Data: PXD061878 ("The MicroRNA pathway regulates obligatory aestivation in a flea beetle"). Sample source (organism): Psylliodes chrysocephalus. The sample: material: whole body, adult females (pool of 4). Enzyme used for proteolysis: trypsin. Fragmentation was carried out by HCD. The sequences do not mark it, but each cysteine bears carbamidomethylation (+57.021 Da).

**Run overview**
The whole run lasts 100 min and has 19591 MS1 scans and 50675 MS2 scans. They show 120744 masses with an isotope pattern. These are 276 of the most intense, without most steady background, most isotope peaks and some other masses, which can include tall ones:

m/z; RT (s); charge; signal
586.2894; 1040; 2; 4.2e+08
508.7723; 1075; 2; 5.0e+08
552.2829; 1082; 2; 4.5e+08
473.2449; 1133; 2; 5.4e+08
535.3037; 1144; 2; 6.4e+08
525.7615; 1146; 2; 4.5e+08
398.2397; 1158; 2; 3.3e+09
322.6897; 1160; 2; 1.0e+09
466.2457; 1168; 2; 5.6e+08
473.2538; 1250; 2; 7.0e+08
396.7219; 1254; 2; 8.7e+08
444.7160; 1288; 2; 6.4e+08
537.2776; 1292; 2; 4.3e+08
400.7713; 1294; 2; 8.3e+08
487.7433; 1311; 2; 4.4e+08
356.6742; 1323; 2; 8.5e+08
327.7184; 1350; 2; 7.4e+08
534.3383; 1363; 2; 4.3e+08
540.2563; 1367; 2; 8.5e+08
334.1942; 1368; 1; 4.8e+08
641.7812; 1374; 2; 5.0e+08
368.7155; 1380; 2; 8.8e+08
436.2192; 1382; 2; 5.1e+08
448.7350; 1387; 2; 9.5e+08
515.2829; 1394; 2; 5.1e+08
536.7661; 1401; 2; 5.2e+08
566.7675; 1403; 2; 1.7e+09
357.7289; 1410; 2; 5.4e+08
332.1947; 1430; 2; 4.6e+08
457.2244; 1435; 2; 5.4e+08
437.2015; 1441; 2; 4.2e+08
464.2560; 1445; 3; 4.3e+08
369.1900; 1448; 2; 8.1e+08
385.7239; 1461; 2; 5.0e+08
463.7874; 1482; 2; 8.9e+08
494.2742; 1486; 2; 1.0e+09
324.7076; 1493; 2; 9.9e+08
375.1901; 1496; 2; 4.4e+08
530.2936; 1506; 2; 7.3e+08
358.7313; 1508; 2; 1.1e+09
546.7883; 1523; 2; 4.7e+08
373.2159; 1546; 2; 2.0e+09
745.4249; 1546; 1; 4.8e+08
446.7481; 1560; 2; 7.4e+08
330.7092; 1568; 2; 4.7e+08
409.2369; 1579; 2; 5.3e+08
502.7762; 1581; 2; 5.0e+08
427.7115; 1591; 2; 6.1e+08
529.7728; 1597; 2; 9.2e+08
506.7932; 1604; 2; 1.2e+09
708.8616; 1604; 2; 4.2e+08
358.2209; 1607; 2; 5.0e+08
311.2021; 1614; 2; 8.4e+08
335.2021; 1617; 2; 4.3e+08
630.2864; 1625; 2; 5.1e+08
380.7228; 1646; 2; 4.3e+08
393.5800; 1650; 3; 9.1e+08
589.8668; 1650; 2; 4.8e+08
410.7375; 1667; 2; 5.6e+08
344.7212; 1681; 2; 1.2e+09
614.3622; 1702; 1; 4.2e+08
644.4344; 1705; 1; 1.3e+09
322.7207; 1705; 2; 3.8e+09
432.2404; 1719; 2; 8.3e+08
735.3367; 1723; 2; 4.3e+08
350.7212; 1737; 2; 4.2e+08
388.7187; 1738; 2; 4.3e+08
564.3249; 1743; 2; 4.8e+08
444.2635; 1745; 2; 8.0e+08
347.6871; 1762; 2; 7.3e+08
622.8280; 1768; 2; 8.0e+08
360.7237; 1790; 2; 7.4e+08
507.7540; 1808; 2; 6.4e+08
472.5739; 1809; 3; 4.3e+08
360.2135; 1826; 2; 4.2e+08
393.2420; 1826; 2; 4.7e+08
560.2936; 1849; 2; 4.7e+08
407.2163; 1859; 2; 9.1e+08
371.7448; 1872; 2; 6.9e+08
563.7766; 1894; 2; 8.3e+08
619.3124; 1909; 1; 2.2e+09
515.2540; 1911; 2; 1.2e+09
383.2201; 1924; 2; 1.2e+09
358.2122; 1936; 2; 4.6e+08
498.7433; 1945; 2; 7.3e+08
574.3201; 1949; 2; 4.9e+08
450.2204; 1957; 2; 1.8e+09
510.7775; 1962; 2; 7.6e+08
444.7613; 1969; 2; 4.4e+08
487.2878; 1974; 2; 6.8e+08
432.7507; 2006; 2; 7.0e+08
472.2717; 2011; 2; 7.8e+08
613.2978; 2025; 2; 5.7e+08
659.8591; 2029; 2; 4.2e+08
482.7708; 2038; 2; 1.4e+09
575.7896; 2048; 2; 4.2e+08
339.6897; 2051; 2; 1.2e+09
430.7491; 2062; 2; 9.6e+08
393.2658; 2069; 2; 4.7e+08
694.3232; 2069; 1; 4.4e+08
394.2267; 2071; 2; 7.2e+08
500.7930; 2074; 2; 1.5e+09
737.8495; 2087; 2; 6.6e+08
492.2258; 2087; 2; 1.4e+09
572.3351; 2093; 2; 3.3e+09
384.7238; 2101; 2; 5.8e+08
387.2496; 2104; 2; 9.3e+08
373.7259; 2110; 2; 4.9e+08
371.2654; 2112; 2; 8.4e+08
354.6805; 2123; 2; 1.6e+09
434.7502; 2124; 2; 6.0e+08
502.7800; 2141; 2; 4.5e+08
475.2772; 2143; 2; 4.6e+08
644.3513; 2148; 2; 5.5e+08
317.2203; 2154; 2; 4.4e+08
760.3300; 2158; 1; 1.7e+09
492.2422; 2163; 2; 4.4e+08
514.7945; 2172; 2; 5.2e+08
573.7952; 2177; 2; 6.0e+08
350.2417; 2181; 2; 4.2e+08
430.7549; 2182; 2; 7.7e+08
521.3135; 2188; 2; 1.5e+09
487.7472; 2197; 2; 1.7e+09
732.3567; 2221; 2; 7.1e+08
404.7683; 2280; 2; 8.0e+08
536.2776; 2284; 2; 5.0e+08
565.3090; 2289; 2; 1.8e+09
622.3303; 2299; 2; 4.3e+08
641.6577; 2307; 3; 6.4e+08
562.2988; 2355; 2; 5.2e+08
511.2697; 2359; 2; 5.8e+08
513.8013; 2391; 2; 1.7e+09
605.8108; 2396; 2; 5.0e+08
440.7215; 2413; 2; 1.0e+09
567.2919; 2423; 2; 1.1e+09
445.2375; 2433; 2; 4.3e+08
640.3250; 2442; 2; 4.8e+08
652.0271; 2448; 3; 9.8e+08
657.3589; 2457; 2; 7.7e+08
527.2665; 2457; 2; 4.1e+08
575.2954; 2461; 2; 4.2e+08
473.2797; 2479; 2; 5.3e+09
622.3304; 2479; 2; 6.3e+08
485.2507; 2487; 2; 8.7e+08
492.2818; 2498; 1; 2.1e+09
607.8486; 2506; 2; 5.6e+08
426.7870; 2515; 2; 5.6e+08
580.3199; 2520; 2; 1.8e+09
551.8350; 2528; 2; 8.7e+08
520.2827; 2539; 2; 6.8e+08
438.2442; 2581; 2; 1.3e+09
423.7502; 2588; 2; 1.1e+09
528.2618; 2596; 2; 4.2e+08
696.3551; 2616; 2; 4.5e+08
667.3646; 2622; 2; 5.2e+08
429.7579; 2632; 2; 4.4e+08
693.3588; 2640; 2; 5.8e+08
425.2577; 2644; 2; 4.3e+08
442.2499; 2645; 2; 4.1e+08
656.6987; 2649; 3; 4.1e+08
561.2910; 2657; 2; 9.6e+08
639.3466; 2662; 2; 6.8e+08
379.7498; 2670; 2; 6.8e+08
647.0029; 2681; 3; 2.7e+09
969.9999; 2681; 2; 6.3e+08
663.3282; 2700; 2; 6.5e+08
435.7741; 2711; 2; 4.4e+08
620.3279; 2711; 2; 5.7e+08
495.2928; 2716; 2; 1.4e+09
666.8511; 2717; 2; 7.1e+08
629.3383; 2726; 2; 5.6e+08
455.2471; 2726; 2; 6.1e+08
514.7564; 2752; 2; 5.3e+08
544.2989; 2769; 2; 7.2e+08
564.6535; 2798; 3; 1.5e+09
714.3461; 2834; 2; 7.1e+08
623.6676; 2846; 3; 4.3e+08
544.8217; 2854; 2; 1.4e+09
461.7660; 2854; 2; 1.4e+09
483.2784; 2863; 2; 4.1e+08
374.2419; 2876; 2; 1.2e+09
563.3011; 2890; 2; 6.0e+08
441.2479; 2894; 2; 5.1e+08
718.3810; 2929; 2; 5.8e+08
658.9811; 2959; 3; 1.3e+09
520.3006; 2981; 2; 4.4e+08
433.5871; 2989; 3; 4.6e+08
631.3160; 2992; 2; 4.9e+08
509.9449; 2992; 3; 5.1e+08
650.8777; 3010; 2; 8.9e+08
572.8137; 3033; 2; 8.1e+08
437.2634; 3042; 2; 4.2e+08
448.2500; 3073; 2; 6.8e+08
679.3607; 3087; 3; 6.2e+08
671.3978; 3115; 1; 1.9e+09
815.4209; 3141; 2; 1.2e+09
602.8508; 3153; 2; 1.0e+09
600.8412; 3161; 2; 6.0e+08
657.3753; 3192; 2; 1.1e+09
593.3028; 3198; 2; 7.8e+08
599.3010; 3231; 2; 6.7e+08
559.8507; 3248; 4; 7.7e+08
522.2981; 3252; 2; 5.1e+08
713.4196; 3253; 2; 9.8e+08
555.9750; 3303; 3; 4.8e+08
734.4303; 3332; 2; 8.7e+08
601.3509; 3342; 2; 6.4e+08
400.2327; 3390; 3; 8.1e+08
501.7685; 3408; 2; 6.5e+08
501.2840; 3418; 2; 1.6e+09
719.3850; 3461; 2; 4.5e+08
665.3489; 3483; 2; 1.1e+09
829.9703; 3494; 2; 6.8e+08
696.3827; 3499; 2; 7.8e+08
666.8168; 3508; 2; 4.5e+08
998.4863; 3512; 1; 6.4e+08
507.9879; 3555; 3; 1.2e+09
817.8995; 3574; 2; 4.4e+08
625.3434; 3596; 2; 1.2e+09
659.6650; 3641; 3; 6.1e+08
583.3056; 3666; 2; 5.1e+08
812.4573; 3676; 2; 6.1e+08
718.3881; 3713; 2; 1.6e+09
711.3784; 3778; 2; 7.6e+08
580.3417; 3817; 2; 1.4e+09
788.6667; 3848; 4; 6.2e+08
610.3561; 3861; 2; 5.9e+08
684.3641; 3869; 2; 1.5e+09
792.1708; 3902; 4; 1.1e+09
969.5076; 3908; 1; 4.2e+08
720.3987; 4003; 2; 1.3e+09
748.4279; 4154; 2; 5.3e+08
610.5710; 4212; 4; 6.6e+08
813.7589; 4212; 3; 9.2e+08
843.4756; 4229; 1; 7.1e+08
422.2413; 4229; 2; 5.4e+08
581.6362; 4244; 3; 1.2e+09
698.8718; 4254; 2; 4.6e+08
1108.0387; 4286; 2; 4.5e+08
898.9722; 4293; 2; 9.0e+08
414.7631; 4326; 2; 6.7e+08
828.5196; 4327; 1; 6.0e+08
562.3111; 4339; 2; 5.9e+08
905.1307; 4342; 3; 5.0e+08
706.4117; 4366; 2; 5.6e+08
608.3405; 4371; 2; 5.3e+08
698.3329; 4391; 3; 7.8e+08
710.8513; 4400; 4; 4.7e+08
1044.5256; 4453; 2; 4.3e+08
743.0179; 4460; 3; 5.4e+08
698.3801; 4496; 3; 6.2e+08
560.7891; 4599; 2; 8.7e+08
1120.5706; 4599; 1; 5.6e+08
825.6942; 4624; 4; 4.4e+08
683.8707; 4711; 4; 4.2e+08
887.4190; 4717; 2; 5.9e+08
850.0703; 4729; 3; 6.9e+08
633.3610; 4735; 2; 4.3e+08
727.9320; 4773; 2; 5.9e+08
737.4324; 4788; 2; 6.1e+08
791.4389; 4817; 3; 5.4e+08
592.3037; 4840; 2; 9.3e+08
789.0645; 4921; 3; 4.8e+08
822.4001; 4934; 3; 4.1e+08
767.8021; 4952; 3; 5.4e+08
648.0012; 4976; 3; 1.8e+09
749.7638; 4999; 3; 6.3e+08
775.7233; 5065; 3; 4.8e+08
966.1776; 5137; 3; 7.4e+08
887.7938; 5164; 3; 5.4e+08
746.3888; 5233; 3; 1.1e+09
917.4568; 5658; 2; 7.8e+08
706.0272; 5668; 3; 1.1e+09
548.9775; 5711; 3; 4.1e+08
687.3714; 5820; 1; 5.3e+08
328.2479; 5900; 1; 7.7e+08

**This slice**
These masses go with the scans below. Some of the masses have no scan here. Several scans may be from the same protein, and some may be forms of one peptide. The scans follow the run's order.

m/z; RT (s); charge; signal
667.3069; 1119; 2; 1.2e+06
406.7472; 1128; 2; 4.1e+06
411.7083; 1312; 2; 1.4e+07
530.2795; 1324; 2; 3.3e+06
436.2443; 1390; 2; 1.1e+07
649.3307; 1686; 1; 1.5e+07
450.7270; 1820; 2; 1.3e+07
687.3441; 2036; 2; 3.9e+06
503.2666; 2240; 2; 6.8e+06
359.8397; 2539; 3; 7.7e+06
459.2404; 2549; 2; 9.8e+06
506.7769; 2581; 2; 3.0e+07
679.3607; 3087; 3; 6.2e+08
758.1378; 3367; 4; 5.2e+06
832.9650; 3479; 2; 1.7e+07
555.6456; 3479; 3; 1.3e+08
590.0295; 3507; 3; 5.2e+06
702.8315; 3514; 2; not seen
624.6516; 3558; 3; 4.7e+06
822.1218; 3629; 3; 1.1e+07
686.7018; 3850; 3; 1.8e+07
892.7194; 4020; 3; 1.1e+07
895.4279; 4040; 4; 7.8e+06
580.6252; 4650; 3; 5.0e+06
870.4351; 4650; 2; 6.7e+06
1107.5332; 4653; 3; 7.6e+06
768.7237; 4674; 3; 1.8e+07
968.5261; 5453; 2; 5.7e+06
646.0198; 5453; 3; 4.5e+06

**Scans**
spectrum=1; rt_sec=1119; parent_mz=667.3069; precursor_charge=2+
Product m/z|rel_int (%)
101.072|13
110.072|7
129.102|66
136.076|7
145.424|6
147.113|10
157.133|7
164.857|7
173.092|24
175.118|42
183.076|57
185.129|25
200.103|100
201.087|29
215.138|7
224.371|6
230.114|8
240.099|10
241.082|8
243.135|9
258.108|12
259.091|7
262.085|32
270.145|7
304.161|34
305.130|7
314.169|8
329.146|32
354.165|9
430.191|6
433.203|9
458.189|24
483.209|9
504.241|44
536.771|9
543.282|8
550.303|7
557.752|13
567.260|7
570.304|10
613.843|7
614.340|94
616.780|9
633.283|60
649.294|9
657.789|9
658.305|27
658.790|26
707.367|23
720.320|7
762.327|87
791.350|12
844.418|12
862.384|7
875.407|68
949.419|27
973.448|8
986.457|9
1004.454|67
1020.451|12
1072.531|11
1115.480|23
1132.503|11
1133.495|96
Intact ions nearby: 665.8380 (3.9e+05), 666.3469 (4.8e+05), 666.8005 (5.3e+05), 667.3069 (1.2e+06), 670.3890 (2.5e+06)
Proposed peptides:
- TCVEHHTFFR, 0.99
Peak labels:
mz,ion
175.118,y1
570.304,y4
707.367,y5
844.418,y6
973.448,y7
1072.531,y8
536.771,y8²⁺
616.780,y9²⁺
262.085,b2
305.130,b5-H2O²⁺
658.305,prec-H2O²⁺
658.790,prec-NH3²⁺
110.072,Imm-H

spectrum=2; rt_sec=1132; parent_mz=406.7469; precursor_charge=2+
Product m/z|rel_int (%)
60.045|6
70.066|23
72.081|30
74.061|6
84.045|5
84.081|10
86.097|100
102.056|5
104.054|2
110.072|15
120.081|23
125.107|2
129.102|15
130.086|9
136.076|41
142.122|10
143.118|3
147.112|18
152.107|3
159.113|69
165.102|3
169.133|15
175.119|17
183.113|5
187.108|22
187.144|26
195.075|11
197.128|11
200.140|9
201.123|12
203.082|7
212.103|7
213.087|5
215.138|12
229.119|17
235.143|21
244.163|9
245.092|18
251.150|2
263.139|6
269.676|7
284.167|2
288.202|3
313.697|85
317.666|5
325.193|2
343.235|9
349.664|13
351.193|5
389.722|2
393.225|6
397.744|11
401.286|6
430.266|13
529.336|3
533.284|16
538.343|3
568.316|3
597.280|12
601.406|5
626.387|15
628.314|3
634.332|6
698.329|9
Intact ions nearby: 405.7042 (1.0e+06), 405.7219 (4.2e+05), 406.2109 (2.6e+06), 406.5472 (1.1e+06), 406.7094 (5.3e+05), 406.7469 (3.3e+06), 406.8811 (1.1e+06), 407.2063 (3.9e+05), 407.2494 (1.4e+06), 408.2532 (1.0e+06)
Proposed peptides:
- SVPVSPVK, 0.85
- something unlisted, 0.15
Peak labels:
mz,ion
147.112,y1
343.235,y3
430.266,y4
529.336,y5
626.387,y6
313.697,y6²⁺
187.108,b2
129.102,y1-H2O
130.086,y1-NH3
60.045,a1
159.113,a2
397.744,prec-H2O²⁺
70.066,Imm-P
72.081,Imm-V
84.081,Imm-K-NH3

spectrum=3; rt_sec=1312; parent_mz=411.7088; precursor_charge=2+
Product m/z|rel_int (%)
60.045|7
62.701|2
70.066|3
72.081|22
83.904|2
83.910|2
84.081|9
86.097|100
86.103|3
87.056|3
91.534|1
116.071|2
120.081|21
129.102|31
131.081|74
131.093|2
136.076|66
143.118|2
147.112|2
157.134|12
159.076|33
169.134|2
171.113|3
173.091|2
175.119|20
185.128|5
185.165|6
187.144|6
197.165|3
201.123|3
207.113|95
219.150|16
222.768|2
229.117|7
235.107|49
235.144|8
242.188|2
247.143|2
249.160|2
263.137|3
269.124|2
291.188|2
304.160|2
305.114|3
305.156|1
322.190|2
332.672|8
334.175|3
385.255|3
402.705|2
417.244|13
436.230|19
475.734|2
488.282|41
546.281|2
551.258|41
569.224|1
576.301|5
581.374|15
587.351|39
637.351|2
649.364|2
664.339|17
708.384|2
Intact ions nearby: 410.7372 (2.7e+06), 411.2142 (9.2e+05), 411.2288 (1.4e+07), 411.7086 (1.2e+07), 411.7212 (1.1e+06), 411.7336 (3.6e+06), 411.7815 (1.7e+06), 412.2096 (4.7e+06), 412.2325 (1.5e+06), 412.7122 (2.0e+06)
Proposed peptides:
- SAIDNFR, 0.70
- something unlisted, 0.30
Peak labels:
mz,ion
175.119,y1
322.190,y2
436.230,y3
551.258,y4
664.339,y5
332.672,y5²⁺
159.076,b2
305.156,y2-NH3
60.045,a1
131.081,a2
402.705,prec-H2O²⁺
86.097,Imm-L/I
87.056,Imm-N
120.081,Imm-F

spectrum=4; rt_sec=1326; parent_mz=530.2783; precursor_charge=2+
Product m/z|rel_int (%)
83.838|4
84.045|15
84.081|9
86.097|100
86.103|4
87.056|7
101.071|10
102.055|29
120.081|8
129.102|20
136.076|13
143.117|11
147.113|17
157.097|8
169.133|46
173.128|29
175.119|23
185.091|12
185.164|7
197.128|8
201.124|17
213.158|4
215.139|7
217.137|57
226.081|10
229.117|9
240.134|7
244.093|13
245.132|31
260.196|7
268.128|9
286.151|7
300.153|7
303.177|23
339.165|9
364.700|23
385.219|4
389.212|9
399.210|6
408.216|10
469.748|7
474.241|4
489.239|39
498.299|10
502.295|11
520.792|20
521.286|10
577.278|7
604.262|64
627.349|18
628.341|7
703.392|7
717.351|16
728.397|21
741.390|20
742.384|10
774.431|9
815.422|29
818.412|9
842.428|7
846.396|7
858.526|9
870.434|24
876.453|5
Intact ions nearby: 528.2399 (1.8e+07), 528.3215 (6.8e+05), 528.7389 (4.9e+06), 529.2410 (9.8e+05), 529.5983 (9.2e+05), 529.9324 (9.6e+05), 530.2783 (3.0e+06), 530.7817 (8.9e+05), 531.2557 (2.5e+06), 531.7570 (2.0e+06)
Proposed peptides:
- LMSPEINQK, 0.98
Peak labels:
mz,ion
147.113,y1
389.212,y3
502.295,y4
728.397,y6
364.700,y6²⁺
815.422,y7
408.216,y7²⁺
245.132,b2
129.102,y1-H2O
399.210,y7-H2O²⁺
217.137,a2
84.045,Imm-E-H2O
84.081,Imm-K-NH3
86.097,Imm-L/I
87.056,Imm-N
101.071,Imm-Q
102.055,Imm-E

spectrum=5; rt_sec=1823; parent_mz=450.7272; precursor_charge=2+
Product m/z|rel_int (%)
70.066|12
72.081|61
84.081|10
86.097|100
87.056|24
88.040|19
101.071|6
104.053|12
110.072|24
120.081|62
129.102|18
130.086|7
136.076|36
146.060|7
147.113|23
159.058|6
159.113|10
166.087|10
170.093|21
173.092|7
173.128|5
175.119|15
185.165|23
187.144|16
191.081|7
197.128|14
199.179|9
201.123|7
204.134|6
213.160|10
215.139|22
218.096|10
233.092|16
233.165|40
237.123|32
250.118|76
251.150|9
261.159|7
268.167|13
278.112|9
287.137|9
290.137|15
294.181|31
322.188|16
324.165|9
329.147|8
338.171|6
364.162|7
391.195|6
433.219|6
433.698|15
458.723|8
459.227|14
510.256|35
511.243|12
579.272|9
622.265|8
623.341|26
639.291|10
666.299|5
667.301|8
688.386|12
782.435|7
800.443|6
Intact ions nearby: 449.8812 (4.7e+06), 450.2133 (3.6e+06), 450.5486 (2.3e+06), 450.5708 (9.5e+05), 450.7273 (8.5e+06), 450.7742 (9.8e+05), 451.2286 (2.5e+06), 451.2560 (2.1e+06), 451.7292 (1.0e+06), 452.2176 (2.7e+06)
Proposed peptides:
- NYLSEFK, 0.90
Peak labels:
mz,ion
147.113,y1
294.181,y2
510.256,y4
623.341,y5
278.112,b2
391.195,b3
129.102,y1-H2O
130.086,y1-NH3
87.056,a1
250.118,a2
84.081,Imm-K-NH3
86.097,Imm-L/I
120.081,Imm-F
136.076,Imm-Y

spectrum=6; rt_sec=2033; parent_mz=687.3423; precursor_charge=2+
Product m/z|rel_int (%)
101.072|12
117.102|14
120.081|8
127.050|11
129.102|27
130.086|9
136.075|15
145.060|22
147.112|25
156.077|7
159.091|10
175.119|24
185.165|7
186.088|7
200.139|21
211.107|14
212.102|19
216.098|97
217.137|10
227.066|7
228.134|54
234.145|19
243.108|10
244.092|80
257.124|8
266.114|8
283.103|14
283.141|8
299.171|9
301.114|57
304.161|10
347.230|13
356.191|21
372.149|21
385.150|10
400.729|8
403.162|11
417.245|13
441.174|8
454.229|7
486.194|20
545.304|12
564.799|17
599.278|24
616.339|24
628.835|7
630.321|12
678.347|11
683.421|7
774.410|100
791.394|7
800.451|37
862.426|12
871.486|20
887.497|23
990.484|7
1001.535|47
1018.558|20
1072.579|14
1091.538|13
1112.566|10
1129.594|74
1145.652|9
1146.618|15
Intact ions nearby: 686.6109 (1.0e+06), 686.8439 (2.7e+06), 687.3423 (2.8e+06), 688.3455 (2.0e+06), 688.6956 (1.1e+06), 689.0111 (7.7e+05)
Proposed peptides:
- NPATQASEEWLK, 0.90
Peak labels:
mz,ion
147.112,y1
791.394,y6
862.426,y7
990.484,y8
1091.538,y9
630.321,y11²⁺
212.102,b2
283.141,b3
129.102,y1-H2O
130.086,y1-NH3
266.114,b3-NH3
101.072,Imm-Q
159.091,Imm-W

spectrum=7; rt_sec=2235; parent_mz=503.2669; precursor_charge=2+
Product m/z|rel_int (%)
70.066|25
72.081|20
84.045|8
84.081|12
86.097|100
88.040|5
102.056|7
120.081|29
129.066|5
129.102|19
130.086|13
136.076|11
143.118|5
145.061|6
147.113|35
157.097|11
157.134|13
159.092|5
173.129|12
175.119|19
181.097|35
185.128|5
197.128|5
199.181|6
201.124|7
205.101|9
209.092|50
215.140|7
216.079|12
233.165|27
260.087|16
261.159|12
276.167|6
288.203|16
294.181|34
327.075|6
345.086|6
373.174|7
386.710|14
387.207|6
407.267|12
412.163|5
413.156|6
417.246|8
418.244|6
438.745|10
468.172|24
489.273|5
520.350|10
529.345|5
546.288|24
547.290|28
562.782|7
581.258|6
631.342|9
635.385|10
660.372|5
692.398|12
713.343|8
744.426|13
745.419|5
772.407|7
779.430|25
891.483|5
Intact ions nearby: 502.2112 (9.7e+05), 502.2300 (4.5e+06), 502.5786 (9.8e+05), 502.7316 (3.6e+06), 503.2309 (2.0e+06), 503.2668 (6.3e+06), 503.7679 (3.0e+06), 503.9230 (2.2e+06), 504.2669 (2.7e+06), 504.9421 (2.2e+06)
Proposed peptides:
- EPSGDLLFK, 0.99
Peak labels:
mz,ion
147.113,y1
294.181,y2
407.267,y3
520.350,y4
692.398,y6
779.430,y7
438.745,y8²⁺
129.102,y1-H2O
130.086,y1-NH3
209.092,b2-H2O
468.172,b5-H2O
581.258,b6-H2O
102.056,a1
145.061,internal SG
233.165,internal LF-CO
260.087,internal SGD
261.159,internal LF
373.174,internal SGDL
489.273,internal DLLF
70.066,Imm-P
84.045,Imm-E-H2O
84.081,Imm-K-NH3
86.097,Imm-L/I
88.040,Imm-D
120.081,Imm-F

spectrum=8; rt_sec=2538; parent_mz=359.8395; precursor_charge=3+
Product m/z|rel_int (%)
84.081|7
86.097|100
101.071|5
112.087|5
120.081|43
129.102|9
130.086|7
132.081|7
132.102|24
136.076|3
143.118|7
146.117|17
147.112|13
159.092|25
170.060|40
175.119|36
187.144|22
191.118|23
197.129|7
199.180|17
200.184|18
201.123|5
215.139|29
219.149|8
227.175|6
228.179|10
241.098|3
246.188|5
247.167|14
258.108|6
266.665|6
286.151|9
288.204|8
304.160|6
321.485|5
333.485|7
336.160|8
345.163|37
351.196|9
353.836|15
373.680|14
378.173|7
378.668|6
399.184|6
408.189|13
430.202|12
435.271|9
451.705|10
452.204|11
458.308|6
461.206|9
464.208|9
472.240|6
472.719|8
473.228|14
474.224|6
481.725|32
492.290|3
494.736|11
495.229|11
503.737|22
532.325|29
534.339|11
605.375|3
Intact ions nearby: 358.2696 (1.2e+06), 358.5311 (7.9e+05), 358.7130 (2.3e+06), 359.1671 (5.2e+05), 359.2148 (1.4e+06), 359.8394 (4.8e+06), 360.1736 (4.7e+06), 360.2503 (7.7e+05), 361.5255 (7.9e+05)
Proposed peptides: none found

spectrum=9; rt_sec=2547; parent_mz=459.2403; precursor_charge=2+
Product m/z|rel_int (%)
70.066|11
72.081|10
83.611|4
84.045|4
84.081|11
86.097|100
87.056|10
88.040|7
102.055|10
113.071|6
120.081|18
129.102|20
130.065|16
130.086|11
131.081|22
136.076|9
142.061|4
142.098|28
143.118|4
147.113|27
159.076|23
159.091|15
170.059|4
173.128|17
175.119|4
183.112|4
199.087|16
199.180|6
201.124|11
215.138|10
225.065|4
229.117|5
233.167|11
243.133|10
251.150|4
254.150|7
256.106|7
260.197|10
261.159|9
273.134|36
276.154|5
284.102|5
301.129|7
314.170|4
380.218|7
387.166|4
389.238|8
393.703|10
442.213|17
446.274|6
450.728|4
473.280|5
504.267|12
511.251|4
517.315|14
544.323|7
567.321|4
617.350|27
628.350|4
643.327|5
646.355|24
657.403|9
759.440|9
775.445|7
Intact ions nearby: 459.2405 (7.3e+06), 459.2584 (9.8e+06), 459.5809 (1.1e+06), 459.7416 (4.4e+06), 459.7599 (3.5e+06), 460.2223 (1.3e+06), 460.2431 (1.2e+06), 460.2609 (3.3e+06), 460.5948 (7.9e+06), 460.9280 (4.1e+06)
Proposed peptides:
- NWLDLEK, 0.99
Peak labels:
mz,ion
147.113,y1
276.154,y2
389.238,y3
504.267,y4
617.350,y5
301.129,b2
129.102,y1-H2O
130.086,y1-NH3
393.703,y6-NH3²⁺
284.102,b2-NH3
87.056,a1
273.134,a2
450.728,prec-NH3²⁺
84.045,Imm-E-H2O
84.081,Imm-K-NH3
86.097,Imm-L/I
88.040,Imm-D
102.055,Imm-E
159.091,Imm-W
Further peaks fit a co-eluting peptide: ASLEAWLK, charge 2, m/z 459.26; its peaks: b2 159.076, y2 260.197, y3 446.274, y4 517.315, y5 646.355, y6 759.440

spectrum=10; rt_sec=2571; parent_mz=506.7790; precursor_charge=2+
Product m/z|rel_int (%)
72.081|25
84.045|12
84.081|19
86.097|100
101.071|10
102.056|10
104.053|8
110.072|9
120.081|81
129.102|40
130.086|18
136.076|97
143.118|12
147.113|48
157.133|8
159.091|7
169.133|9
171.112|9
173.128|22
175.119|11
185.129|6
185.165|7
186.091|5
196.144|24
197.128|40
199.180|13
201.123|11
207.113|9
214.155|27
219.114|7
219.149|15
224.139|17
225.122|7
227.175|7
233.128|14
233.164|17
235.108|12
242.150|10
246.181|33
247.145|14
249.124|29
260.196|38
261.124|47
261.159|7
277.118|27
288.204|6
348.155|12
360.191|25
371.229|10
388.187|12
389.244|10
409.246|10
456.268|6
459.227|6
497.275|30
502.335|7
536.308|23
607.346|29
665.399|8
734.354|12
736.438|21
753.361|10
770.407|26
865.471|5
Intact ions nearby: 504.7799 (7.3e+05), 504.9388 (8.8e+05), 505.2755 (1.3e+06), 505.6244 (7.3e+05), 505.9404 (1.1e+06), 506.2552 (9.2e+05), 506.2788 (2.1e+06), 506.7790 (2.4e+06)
Proposed peptides:
- QLYAFELK as its M+1 isotope, 0.99
Peak labels:
mz,ion
147.113,y1
260.196,y2
389.244,y3
536.308,y4
607.346,y5
770.407,y6
242.150,b2
129.102,y1-H2O
130.086,y1-NH3
371.229,y3-H2O
224.139,b2-H2O
225.122,b2-NH3
388.187,b3-NH3
459.227,b4-NH3
734.354,b6-H2O
101.071,a1
214.155,a2
497.275,prec-H2O²⁺
207.113,internal YA-CO
219.114,internal AF
235.108,internal YA
249.124,internal FE-CO
277.118,internal FE
348.155,internal AFE
84.045,Imm-E-H2O
84.081,Imm-K-NH3
86.097,Imm-L/I
102.056,Imm-E
120.081,Imm-F
136.076,Imm-Y

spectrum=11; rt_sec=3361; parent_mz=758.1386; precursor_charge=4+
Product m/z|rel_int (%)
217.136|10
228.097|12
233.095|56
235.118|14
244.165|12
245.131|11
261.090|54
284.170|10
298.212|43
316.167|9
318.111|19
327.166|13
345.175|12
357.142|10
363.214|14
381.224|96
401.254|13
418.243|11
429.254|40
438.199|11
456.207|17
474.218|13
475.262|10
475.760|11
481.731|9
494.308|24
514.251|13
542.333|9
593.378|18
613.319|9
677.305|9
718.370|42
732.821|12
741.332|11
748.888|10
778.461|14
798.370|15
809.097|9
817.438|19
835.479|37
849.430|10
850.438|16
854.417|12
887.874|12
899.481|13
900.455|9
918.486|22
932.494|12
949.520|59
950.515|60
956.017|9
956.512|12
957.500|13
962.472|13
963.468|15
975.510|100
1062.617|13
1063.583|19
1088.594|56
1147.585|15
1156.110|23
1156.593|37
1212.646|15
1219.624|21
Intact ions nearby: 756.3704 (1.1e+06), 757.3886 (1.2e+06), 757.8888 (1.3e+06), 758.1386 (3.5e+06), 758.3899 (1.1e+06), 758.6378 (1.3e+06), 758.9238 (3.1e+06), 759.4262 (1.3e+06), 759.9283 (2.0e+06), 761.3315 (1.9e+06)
Proposed peptides:
- MEGSTVLGEDVIVKDETYINGGQVLPHK as its M+1 isotope, 0.95
- MEGSTVLGEDVIVKDETYIN(+0.98)GGQVLPHK, 0.05
Peak labels, taking the likeliest candidate:
mz,ion
284.170,y2
381.224,y3
494.308,y4
593.378,y5
778.461,y7
835.479,y8
418.243,y8²⁺
949.520,y9
475.262,y9²⁺
1062.617,y10
899.481,y16²⁺
956.017,y17²⁺
1156.110,y21²⁺
1212.646,y22²⁺
261.090,b2
318.111,b3
363.214,y3-H2O
932.494,y9-NH3
1147.585,y21-NH3²⁺
233.095,a2
345.175,internal GSTV
474.218,internal KDET
475.760,y9²⁺ 13C
950.515,y9 13C
956.512,y17²⁺ 13C

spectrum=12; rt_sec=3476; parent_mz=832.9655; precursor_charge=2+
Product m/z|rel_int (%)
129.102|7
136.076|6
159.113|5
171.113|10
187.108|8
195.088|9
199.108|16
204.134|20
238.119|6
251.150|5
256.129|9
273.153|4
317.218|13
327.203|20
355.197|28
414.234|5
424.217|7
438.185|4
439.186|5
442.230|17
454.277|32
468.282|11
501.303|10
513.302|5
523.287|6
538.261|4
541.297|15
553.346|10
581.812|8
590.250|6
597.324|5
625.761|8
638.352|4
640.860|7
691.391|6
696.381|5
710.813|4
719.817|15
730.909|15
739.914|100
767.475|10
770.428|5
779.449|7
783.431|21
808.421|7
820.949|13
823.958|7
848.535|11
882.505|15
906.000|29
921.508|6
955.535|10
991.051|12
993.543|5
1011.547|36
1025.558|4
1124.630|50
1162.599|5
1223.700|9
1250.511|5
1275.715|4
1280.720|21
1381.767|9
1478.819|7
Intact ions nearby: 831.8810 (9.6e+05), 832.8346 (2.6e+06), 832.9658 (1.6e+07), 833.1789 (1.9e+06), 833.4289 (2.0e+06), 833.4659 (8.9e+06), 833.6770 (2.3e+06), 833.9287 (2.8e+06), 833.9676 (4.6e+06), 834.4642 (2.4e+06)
Proposed peptides:
- GHTEILTAILDPVTGK, 0.90
Peak labels:
mz,ion
204.134,y2
501.303,y5
195.088,b2
538.261,b5
129.102,y1-H2O
187.108,y2-NH3
823.958,prec-H2O²⁺

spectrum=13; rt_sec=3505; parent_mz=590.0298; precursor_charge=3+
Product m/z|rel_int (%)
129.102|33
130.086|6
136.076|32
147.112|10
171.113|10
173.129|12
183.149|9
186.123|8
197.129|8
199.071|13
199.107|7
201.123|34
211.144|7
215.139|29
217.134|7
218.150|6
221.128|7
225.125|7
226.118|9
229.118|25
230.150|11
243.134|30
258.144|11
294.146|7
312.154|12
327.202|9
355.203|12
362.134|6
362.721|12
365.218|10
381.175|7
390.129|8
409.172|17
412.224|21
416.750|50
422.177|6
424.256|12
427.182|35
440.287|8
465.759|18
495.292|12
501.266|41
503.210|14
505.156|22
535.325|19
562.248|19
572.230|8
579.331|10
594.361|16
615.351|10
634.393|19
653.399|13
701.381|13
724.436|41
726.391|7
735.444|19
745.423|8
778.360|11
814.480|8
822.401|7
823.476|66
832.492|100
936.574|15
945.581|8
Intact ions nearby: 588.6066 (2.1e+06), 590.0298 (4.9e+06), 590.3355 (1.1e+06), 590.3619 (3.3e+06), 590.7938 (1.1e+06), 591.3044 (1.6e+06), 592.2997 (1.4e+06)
Proposed peptides:
- TKPIGGVAVLPTVGLFAK, 0.99
Peak labels:
mz,ion
147.112,y1
218.150,y2
365.218,y3
535.325,y5
634.393,y6
735.444,y7
832.492,y8
416.750,y8²⁺
945.581,y9
230.150,b2
327.202,b3
440.287,b4
653.399,b7
724.436,b8
362.721,b8²⁺
129.102,y1-H2O
130.086,y1-NH3
201.123,y2-NH3
814.480,y8-H2O
258.144,internal TVG
424.256,internal PIGGV
495.292,internal PIGGVA
615.351,internal PTVGLF

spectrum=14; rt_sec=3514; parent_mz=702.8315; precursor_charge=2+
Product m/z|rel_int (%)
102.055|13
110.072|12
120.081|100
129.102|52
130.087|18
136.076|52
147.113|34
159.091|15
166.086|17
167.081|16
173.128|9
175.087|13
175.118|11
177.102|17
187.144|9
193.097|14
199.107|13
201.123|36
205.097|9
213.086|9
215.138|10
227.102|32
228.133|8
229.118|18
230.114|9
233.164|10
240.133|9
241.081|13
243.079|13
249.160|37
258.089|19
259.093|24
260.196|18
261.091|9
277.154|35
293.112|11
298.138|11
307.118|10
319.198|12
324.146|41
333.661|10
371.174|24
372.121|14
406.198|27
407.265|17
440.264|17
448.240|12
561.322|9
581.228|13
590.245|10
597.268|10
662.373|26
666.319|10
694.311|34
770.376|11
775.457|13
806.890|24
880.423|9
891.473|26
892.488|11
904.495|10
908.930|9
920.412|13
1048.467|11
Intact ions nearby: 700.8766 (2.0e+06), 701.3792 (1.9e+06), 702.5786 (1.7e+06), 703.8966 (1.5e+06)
Proposed peptides:
- (-17.03)-QMEEELTIEATK, 0.99
Peak labels:
mz,ion
147.113,y1
319.198,y3
448.240,y4
561.322,y5
662.373,y6
775.457,y7
904.495,y8
243.079,b2
372.121,b3
129.102,y1-H2O
130.087,y1-NH3
694.311,prec-NH3²⁺
102.055,Imm-E
Further peaks fit a co-eluting peptide: WHPCLPEAGFGYEDEKGGPCIFLK, charge 4, m/z 702.58; its peaks: y2 260.196, b2 324.146, y3 407.265, b4 581.228, y8 891.473, b7 920.412, b9 1048.467

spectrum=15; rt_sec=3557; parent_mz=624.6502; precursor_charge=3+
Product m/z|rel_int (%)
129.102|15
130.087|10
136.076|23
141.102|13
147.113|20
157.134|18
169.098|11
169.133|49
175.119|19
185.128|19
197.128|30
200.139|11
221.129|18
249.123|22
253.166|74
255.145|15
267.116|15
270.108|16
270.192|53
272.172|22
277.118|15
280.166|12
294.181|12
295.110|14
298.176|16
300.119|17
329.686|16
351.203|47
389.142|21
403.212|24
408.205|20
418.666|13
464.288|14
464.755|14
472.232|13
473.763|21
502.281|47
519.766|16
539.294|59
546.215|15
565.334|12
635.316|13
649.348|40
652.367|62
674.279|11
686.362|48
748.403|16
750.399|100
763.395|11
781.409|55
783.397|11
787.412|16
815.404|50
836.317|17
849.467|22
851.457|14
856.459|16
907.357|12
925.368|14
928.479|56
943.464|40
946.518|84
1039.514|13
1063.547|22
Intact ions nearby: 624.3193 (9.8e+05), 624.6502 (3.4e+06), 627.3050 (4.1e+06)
Proposed peptides:
- IRPGDFEQFESTIGFK as its M+1 isotope, 0.99
Peak labels:
mz,ion
147.113,y1
294.181,y2
351.203,y3
464.288,y4
565.334,y5
652.367,y6
781.409,y7
928.479,y8
270.192,b2
539.294,b5
686.362,b6
815.404,b7
408.205,b7²⁺
943.464,b8
472.232,b8²⁺
129.102,y1-H2O
130.087,y1-NH3
763.395,y7-H2O
1039.514,y9-NH3
519.766,y9-H2O²⁺
253.166,b2-NH3
175.119,b3-H2O²⁺
787.412,a7
249.123,internal FE-CO
270.108,internal PGD
277.118,internal FE
674.279,internal PGDFEQ

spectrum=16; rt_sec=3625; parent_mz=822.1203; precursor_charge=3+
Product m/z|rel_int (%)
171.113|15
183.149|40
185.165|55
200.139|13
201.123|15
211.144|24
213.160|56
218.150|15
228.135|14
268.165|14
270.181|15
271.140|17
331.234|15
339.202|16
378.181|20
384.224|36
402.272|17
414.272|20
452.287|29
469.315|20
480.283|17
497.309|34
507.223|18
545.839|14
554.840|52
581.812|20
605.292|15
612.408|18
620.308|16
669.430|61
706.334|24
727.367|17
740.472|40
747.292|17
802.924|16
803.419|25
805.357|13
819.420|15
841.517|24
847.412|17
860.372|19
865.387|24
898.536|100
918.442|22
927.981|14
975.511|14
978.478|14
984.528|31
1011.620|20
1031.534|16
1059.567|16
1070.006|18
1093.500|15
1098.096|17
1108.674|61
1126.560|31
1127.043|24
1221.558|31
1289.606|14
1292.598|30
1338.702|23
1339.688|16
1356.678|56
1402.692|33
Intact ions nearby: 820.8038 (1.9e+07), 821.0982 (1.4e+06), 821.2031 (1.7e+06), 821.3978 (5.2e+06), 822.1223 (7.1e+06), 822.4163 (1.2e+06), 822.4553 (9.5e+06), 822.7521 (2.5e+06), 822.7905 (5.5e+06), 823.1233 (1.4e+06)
Proposed peptides:
- LGVNIIYSHETEPLGTAGPIALAK, 0.99
Peak labels:
mz,ion
218.150,y2
331.234,y3
402.272,y4
612.408,y6
669.430,y7
740.472,y8
841.517,y9
898.536,y10
1011.620,y11
1108.674,y12
554.840,y12²⁺
927.981,y18²⁺
984.528,y19²⁺
1098.096,y21²⁺
171.113,b2
270.181,b3
384.224,b4
497.309,b5
1356.678,b12
727.367,b13²⁺
975.511,b19²⁺
200.139,y2-H2O
201.123,y2-NH3
545.839,y12-H2O²⁺
480.283,b5-NH3
803.419,b15-H2O²⁺
469.315,a5
183.149,internal PL-CO
211.144,internal PL
228.135,internal NI
268.165,internal PLG
271.140,internal GVN
339.202,internal AGPI

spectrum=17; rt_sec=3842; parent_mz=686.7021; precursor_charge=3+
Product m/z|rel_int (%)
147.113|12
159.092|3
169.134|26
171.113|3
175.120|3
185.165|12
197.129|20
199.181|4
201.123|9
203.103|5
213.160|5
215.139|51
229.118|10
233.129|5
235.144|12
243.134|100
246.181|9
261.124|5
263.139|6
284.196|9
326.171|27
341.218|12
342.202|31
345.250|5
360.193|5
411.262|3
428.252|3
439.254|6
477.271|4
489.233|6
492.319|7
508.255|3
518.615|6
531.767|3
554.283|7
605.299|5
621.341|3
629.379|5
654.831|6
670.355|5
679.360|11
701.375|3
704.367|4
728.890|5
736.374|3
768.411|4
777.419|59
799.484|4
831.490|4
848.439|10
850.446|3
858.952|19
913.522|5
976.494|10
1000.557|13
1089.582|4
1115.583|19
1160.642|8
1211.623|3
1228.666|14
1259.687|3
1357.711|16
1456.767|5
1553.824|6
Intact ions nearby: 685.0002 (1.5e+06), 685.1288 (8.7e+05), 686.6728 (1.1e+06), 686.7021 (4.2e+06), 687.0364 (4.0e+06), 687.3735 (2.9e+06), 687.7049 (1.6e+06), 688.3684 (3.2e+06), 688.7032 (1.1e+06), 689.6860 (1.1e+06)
Proposed peptides:
- IEVYPVEIDSNLGHFVVK, 0.99
Peak labels:
mz,ion
147.113,y1
246.181,y2
345.250,y3
492.319,y4
629.379,y5
799.484,y7
913.522,y8
1000.557,y9
1115.583,y10
1228.666,y11
1357.711,y12
679.360,y12²⁺
1456.767,y13
728.890,y13²⁺
1553.824,y14
777.419,y14²⁺
858.952,y15²⁺
243.134,b2
342.202,b3
670.355,y12-H2O²⁺
768.411,y14-H2O²⁺
850.446,y15-NH3²⁺
215.139,a2
169.134,internal PV-CO
197.129,internal PV
201.123,internal EV-CO
229.118,internal EV
233.129,internal YP-CO
235.144,internal VY-CO
261.124,internal YP
263.139,internal VY
326.171,internal PVE
360.193,internal VYP
439.254,internal PVEI
489.233,internal EVYP
554.283,internal PVEID
Further peaks fit a co-eluting peptide: IGLIQFCISPPK, charge 2, m/z 686.89; its peaks: b2 171.113, b3 284.196, y3 341.218, y4 428.252, y8 976.494, y9 1089.582, y11 1259.687

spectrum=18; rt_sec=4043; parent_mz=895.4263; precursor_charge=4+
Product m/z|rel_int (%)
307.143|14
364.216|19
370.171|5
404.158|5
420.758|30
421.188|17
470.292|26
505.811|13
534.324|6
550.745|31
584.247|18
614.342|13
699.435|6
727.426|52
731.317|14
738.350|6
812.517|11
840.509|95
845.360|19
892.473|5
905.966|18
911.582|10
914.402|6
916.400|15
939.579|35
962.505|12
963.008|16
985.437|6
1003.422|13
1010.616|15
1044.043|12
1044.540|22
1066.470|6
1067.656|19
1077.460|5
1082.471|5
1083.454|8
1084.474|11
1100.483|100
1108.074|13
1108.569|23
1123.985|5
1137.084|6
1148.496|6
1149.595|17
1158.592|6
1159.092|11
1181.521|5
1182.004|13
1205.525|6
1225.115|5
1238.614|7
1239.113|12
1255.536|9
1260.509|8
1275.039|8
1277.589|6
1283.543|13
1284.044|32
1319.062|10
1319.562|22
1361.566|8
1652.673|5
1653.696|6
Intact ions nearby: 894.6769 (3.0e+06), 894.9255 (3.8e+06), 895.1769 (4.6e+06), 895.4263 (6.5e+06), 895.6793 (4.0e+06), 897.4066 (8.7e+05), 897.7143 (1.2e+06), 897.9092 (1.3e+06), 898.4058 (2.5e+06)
Proposed peptides: no confident match

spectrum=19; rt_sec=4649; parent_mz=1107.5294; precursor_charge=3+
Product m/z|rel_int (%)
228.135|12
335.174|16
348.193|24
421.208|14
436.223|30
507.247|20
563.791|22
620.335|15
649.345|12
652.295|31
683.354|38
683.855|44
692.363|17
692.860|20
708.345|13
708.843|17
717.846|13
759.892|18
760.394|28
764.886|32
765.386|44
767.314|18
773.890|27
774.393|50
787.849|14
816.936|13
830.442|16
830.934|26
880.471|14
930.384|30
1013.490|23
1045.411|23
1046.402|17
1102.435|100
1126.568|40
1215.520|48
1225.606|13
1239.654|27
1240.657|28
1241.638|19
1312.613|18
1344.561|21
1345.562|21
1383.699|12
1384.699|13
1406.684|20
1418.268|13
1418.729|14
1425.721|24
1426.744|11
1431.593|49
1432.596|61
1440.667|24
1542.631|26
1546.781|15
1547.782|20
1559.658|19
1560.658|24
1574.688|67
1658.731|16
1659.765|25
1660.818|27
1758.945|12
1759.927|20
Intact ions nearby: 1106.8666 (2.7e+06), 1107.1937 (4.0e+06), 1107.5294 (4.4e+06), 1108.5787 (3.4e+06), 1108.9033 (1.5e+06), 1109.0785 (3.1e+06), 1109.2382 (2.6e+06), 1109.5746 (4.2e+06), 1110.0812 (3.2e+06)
Proposed peptides:
- LPCSFVTHALLGSYLVQSELGDYDSETMGK as its M+3 isotope, 0.99
Peak labels:
mz,ion
335.174,y3
436.223,y4
652.295,y6
767.314,y7
930.384,y8
1045.411,y9
1102.435,y10
1215.520,y11
1344.561,y12
1431.593,y13
1559.658,y14
1658.731,y15
1013.490,b9
507.247,b9²⁺
1126.568,b10
563.791,b10²⁺
1239.654,b11
620.335,b11²⁺
1383.699,b13
692.363,b13²⁺
1546.781,b14
773.890,b14²⁺
830.442,b15²⁺
1758.945,b16
1542.631,y14-NH3
683.354,b13-H2O²⁺
764.886,b14-H2O²⁺
228.135,internal VQ
348.193,internal FVT
421.208,internal LGSY
683.855,b13-H2O²⁺ 13C
692.860,b13²⁺ 13C
765.386,b14-H2O²⁺ 13C
774.393,b14²⁺ 13C
1240.657,b11 13C
1345.562,y12 13C
1384.699,b13 13C
1432.596,y13 13C
1547.782,b14 13C
1560.658,y14 13C

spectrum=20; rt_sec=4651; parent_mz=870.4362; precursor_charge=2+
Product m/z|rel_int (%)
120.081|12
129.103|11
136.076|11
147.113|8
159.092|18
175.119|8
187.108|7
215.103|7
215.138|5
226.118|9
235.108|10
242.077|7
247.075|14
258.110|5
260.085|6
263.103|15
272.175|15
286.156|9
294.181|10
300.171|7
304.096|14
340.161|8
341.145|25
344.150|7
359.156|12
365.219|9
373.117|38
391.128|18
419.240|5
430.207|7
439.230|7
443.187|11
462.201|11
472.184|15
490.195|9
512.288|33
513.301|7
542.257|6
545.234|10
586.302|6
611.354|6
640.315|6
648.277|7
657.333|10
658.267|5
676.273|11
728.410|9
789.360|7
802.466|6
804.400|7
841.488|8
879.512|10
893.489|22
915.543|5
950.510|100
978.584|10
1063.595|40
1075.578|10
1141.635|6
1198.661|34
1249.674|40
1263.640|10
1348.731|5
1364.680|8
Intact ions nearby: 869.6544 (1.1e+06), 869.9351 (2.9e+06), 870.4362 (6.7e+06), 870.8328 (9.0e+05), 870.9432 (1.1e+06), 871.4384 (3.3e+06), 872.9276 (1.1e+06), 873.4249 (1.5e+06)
Proposed peptides:
- MDGSVWIGPNAVFAFK as its M+1 isotope, 0.90
Peak labels:
mz,ion
147.113,y1
294.181,y2
365.219,y3
512.288,y4
611.354,y5
893.489,y8
950.510,y9
1063.595,y10
1249.674,y11
1348.731,y12
247.075,b2
304.096,b3
391.128,b4
490.195,b5
676.273,b6
789.360,b7
129.103,y1-H2O
373.117,b4-H2O
472.184,b5-H2O
658.267,b6-H2O
462.201,a5
648.277,a6
187.108,internal SV
242.077,internal DGS-H2O
260.085,internal DGS
272.175,internal WI-CO
286.156,internal VW
300.171,internal WI
340.161,internal GPNA
359.156,internal DGSV
430.207,internal GSVW
120.081,Imm-F
159.092,Imm-W

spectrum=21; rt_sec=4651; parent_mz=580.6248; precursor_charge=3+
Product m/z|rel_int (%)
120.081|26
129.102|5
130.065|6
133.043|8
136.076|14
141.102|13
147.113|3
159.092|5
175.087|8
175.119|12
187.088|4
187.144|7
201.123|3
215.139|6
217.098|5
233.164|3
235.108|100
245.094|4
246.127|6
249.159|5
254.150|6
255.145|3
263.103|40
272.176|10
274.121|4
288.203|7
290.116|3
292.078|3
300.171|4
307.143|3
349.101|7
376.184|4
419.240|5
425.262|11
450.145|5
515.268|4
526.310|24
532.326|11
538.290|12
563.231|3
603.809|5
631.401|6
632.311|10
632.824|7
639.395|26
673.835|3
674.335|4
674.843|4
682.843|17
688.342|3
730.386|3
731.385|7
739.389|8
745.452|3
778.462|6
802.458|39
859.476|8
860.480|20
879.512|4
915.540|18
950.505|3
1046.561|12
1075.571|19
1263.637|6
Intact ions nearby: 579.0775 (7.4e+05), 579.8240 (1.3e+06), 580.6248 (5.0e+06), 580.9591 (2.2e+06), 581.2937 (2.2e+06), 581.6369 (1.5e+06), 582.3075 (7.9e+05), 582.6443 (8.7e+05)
Proposed peptides:
- DFLTGMCLYLTHLR, 0.99
Peak labels:
mz,ion
175.119,y1
288.203,y2
425.262,y3
526.310,y4
639.395,y5
802.458,y6
915.540,y7
1075.571,y8
538.290,y8²⁺
603.809,y9²⁺
1263.637,y10
682.843,y11²⁺
739.389,y12²⁺
263.103,b2
376.184,b3
255.145,y4-NH3²⁺
673.835,y11-H2O²⁺
674.335,y11-NH3²⁺
730.386,y12-H2O²⁺
245.094,b2-H2O
235.108,a2
187.144,internal LT-CO
215.139,internal LT
246.127,internal CL-CO
274.121,internal CL
290.116,internal TGM
292.078,internal MC
349.101,internal GMC
450.145,internal TGMC
120.081,Imm-F
133.043,Imm-C(cam)
136.076,Imm-Y

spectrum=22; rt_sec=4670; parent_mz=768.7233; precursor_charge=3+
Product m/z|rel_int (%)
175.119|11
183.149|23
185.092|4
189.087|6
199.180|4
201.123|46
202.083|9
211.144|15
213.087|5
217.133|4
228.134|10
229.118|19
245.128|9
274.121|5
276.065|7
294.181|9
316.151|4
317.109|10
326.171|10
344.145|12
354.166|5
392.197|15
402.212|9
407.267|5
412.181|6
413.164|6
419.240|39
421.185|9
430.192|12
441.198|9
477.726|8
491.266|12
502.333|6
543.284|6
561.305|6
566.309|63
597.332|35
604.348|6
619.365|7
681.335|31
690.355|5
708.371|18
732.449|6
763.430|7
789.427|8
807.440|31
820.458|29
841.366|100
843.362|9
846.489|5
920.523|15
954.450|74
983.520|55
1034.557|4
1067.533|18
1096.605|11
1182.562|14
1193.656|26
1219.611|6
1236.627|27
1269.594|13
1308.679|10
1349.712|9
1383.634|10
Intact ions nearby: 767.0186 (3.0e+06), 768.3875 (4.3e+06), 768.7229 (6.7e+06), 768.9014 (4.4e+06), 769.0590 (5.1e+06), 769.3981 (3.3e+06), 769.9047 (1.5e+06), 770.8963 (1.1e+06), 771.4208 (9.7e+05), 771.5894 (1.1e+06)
Proposed peptides:
- STKPFFVLNSDIICDFPFR as its M+1 isotope, 0.99
Peak labels:
mz,ion
175.119,y1
419.240,y3
566.309,y4
681.335,y5
841.366,y6
421.185,y6²⁺
954.450,y7
477.726,y7²⁺
1067.533,y8
1182.562,y9
1269.594,y10
1383.634,y11
189.087,b2
561.305,b5
708.371,b6
807.440,b7
920.523,b8
1236.627,b11
1349.712,b12
402.212,y3-NH3
412.181,y6-H2O²⁺
690.355,b6-H2O
789.427,b7-H2O
201.123,internal DI-CO
202.083,internal NS
217.133,internal PF-CO
228.134,internal LN
229.118,internal DI
245.128,internal PF
274.121,internal IC
276.065,internal CD
316.151,internal SDI
317.109,internal NSD
392.197,internal PFF
430.192,internal LNSD
491.266,internal PFFV
604.348,internal PFFVL

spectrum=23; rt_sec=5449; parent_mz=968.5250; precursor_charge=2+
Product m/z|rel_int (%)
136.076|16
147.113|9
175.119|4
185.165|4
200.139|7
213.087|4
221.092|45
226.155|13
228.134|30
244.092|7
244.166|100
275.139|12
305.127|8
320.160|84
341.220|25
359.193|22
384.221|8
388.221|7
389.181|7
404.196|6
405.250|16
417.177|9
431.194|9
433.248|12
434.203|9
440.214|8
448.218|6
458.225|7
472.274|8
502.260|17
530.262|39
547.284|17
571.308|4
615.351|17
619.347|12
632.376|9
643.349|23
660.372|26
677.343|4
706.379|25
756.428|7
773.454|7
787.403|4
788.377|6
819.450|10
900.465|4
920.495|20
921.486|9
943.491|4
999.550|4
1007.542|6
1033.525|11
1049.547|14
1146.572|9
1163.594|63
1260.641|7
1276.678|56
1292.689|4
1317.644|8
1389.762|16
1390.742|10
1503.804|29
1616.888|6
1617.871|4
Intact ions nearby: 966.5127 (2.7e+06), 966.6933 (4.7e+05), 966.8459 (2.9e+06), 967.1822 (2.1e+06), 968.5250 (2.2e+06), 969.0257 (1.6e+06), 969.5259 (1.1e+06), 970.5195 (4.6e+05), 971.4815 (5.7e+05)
Proposed peptides:
- YGVINLINETLSFIDPK, 0.99
Peak labels:
mz,ion
147.113,y1
244.166,y2
359.193,y3
472.274,y4
619.347,y5
706.379,y6
1049.547,y9
1163.594,y10
1276.678,y11
1389.762,y12
1503.804,y13
1616.888,y14
221.092,b2
320.160,b3
433.248,b4
547.284,b5
660.372,b6
773.454,b7
226.155,y2-H2O
1146.572,y10-NH3
530.262,b5-NH3
643.349,b6-NH3
756.428,b7-NH3
405.250,a4
632.376,a6
200.139,internal IN-CO
213.087,internal DP
228.134,internal IN
244.092,internal NE
341.220,internal INL
384.221,internal GVIN
458.225,internal INET
136.076,Imm-Y

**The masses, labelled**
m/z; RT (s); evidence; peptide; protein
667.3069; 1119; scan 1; TCVEHHTFFR; Moesin/ezrin/radixin homolog 1 (A0A9P0D1A4)
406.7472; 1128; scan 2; SVPVSPVK; Moesin/ezrin/radixin homolog 1 (A0A9P0D1A4)
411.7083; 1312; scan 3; SAIDNFR (uncertain); Uncharacterized protein (A0A9P0D4V7), if the peptide is right
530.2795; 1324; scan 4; LMSPEINQK; Moesin/ezrin/radixin homolog 1 (A0A9P0D1A4)
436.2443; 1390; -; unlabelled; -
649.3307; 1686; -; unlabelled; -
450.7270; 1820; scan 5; NYLSEFK; Moesin/ezrin/radixin homolog 1 (A0A9P0D1A4)
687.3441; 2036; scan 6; NPATQASEEWLK; Uncharacterized protein (A0A9P0D4V7)
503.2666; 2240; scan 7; EPSGDLLFK; Moesin/ezrin/radixin homolog 1 (A0A9P0D1A4)
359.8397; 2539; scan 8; unlabelled; -
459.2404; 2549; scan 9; NWLDLEK; Moesin/ezrin/radixin homolog 1 (A0A9P0D1A4)
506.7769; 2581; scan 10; QLYAFELK as its M+1 isotope; mannose-1-phosphate guanylyltransferase (A0A9P0CJG0)
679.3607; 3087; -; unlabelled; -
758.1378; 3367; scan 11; MEGSTVLGEDVIVKDETYINGGQVLPHK as its M+1 isotope; mannose-1-phosphate guanylyltransferase (A0A9P0CJG0)
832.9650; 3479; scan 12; GHTEILTAILDPVTGK; Moesin/ezrin/radixin homolog 1 (A0A9P0D1A4)
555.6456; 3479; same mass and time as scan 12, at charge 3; GHTEILTAILDPVTGK; Moesin/ezrin/radixin homolog 1 (A0A9P0D1A4)
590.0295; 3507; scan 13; TKPIGGVAVLPTVGLFAK; Moesin/ezrin/radixin homolog 1 (A0A9P0D1A4)
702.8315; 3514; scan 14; (-17.03)-QMEEELTIEATK; mannose-1-phosphate guanylyltransferase (A0A9P0CJG0)
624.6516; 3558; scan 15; IRPGDFEQFESTIGFK as its M+1 isotope; Moesin/ezrin/radixin homolog 1 (A0A9P0D1A4)
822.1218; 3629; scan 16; LGVNIIYSHETEPLGTAGPIALAK; mannose-1-phosphate guanylyltransferase (A0A9P0CJG0)
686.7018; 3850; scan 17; IEVYPVEIDSNLGHFVVK; Moesin/ezrin/radixin homolog 1 (A0A9P0D1A4)
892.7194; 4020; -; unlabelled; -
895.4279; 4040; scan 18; unlabelled; -
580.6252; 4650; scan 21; DFLTGMCLYLTHLR; mannose-1-phosphate guanylyltransferase (A0A9P0CJG0)
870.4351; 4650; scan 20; MDGSVWIGPNAVFAFK as its M+1 isotope; -
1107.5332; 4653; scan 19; LPCSFVTHALLGSYLVQSELGDYDSETMGK as its M+3 isotope; Moesin/ezrin/radixin homolog 1 (A0A9P0D1A4)
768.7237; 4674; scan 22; STKPFFVLNSDIICDFPFR as its M+1 isotope; mannose-1-phosphate guanylyltransferase (A0A9P0CJG0)
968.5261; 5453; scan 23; YGVINLINETLSFIDPK; Moesin/ezrin/radixin homolog 1 (A0A9P0D1A4)
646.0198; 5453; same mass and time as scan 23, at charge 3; YGVINLINETLSFIDPK; Moesin/ezrin/radixin homolog 1 (A0A9P0D1A4)

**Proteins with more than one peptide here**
- Scans 1, 2, 4, 5, 7, 9, 12, 13, 15, 17, 19 and 23: 12 peptides of Moesin/ezrin/radixin homolog 1 (PSYICH_LOCUS12471, A0A9P0D1A4). These scans cover residues 83-89, 138-174, 271-286, 299-317, 416-433, 770-785, 810-827, 1002-1018, 1030-1038 and 1082-1089 of its 2639 residues.
- Scans 10, 11, 14, 16, 21 and 22: 6 peptides of mannose-1-phosphate guanylyltransferase (PSYICH_LOCUS4686, A0A9P0CJG0). These scans cover residues 63-98, 104-122, 209-216, 227-240 and 323-350 of its 363 residues.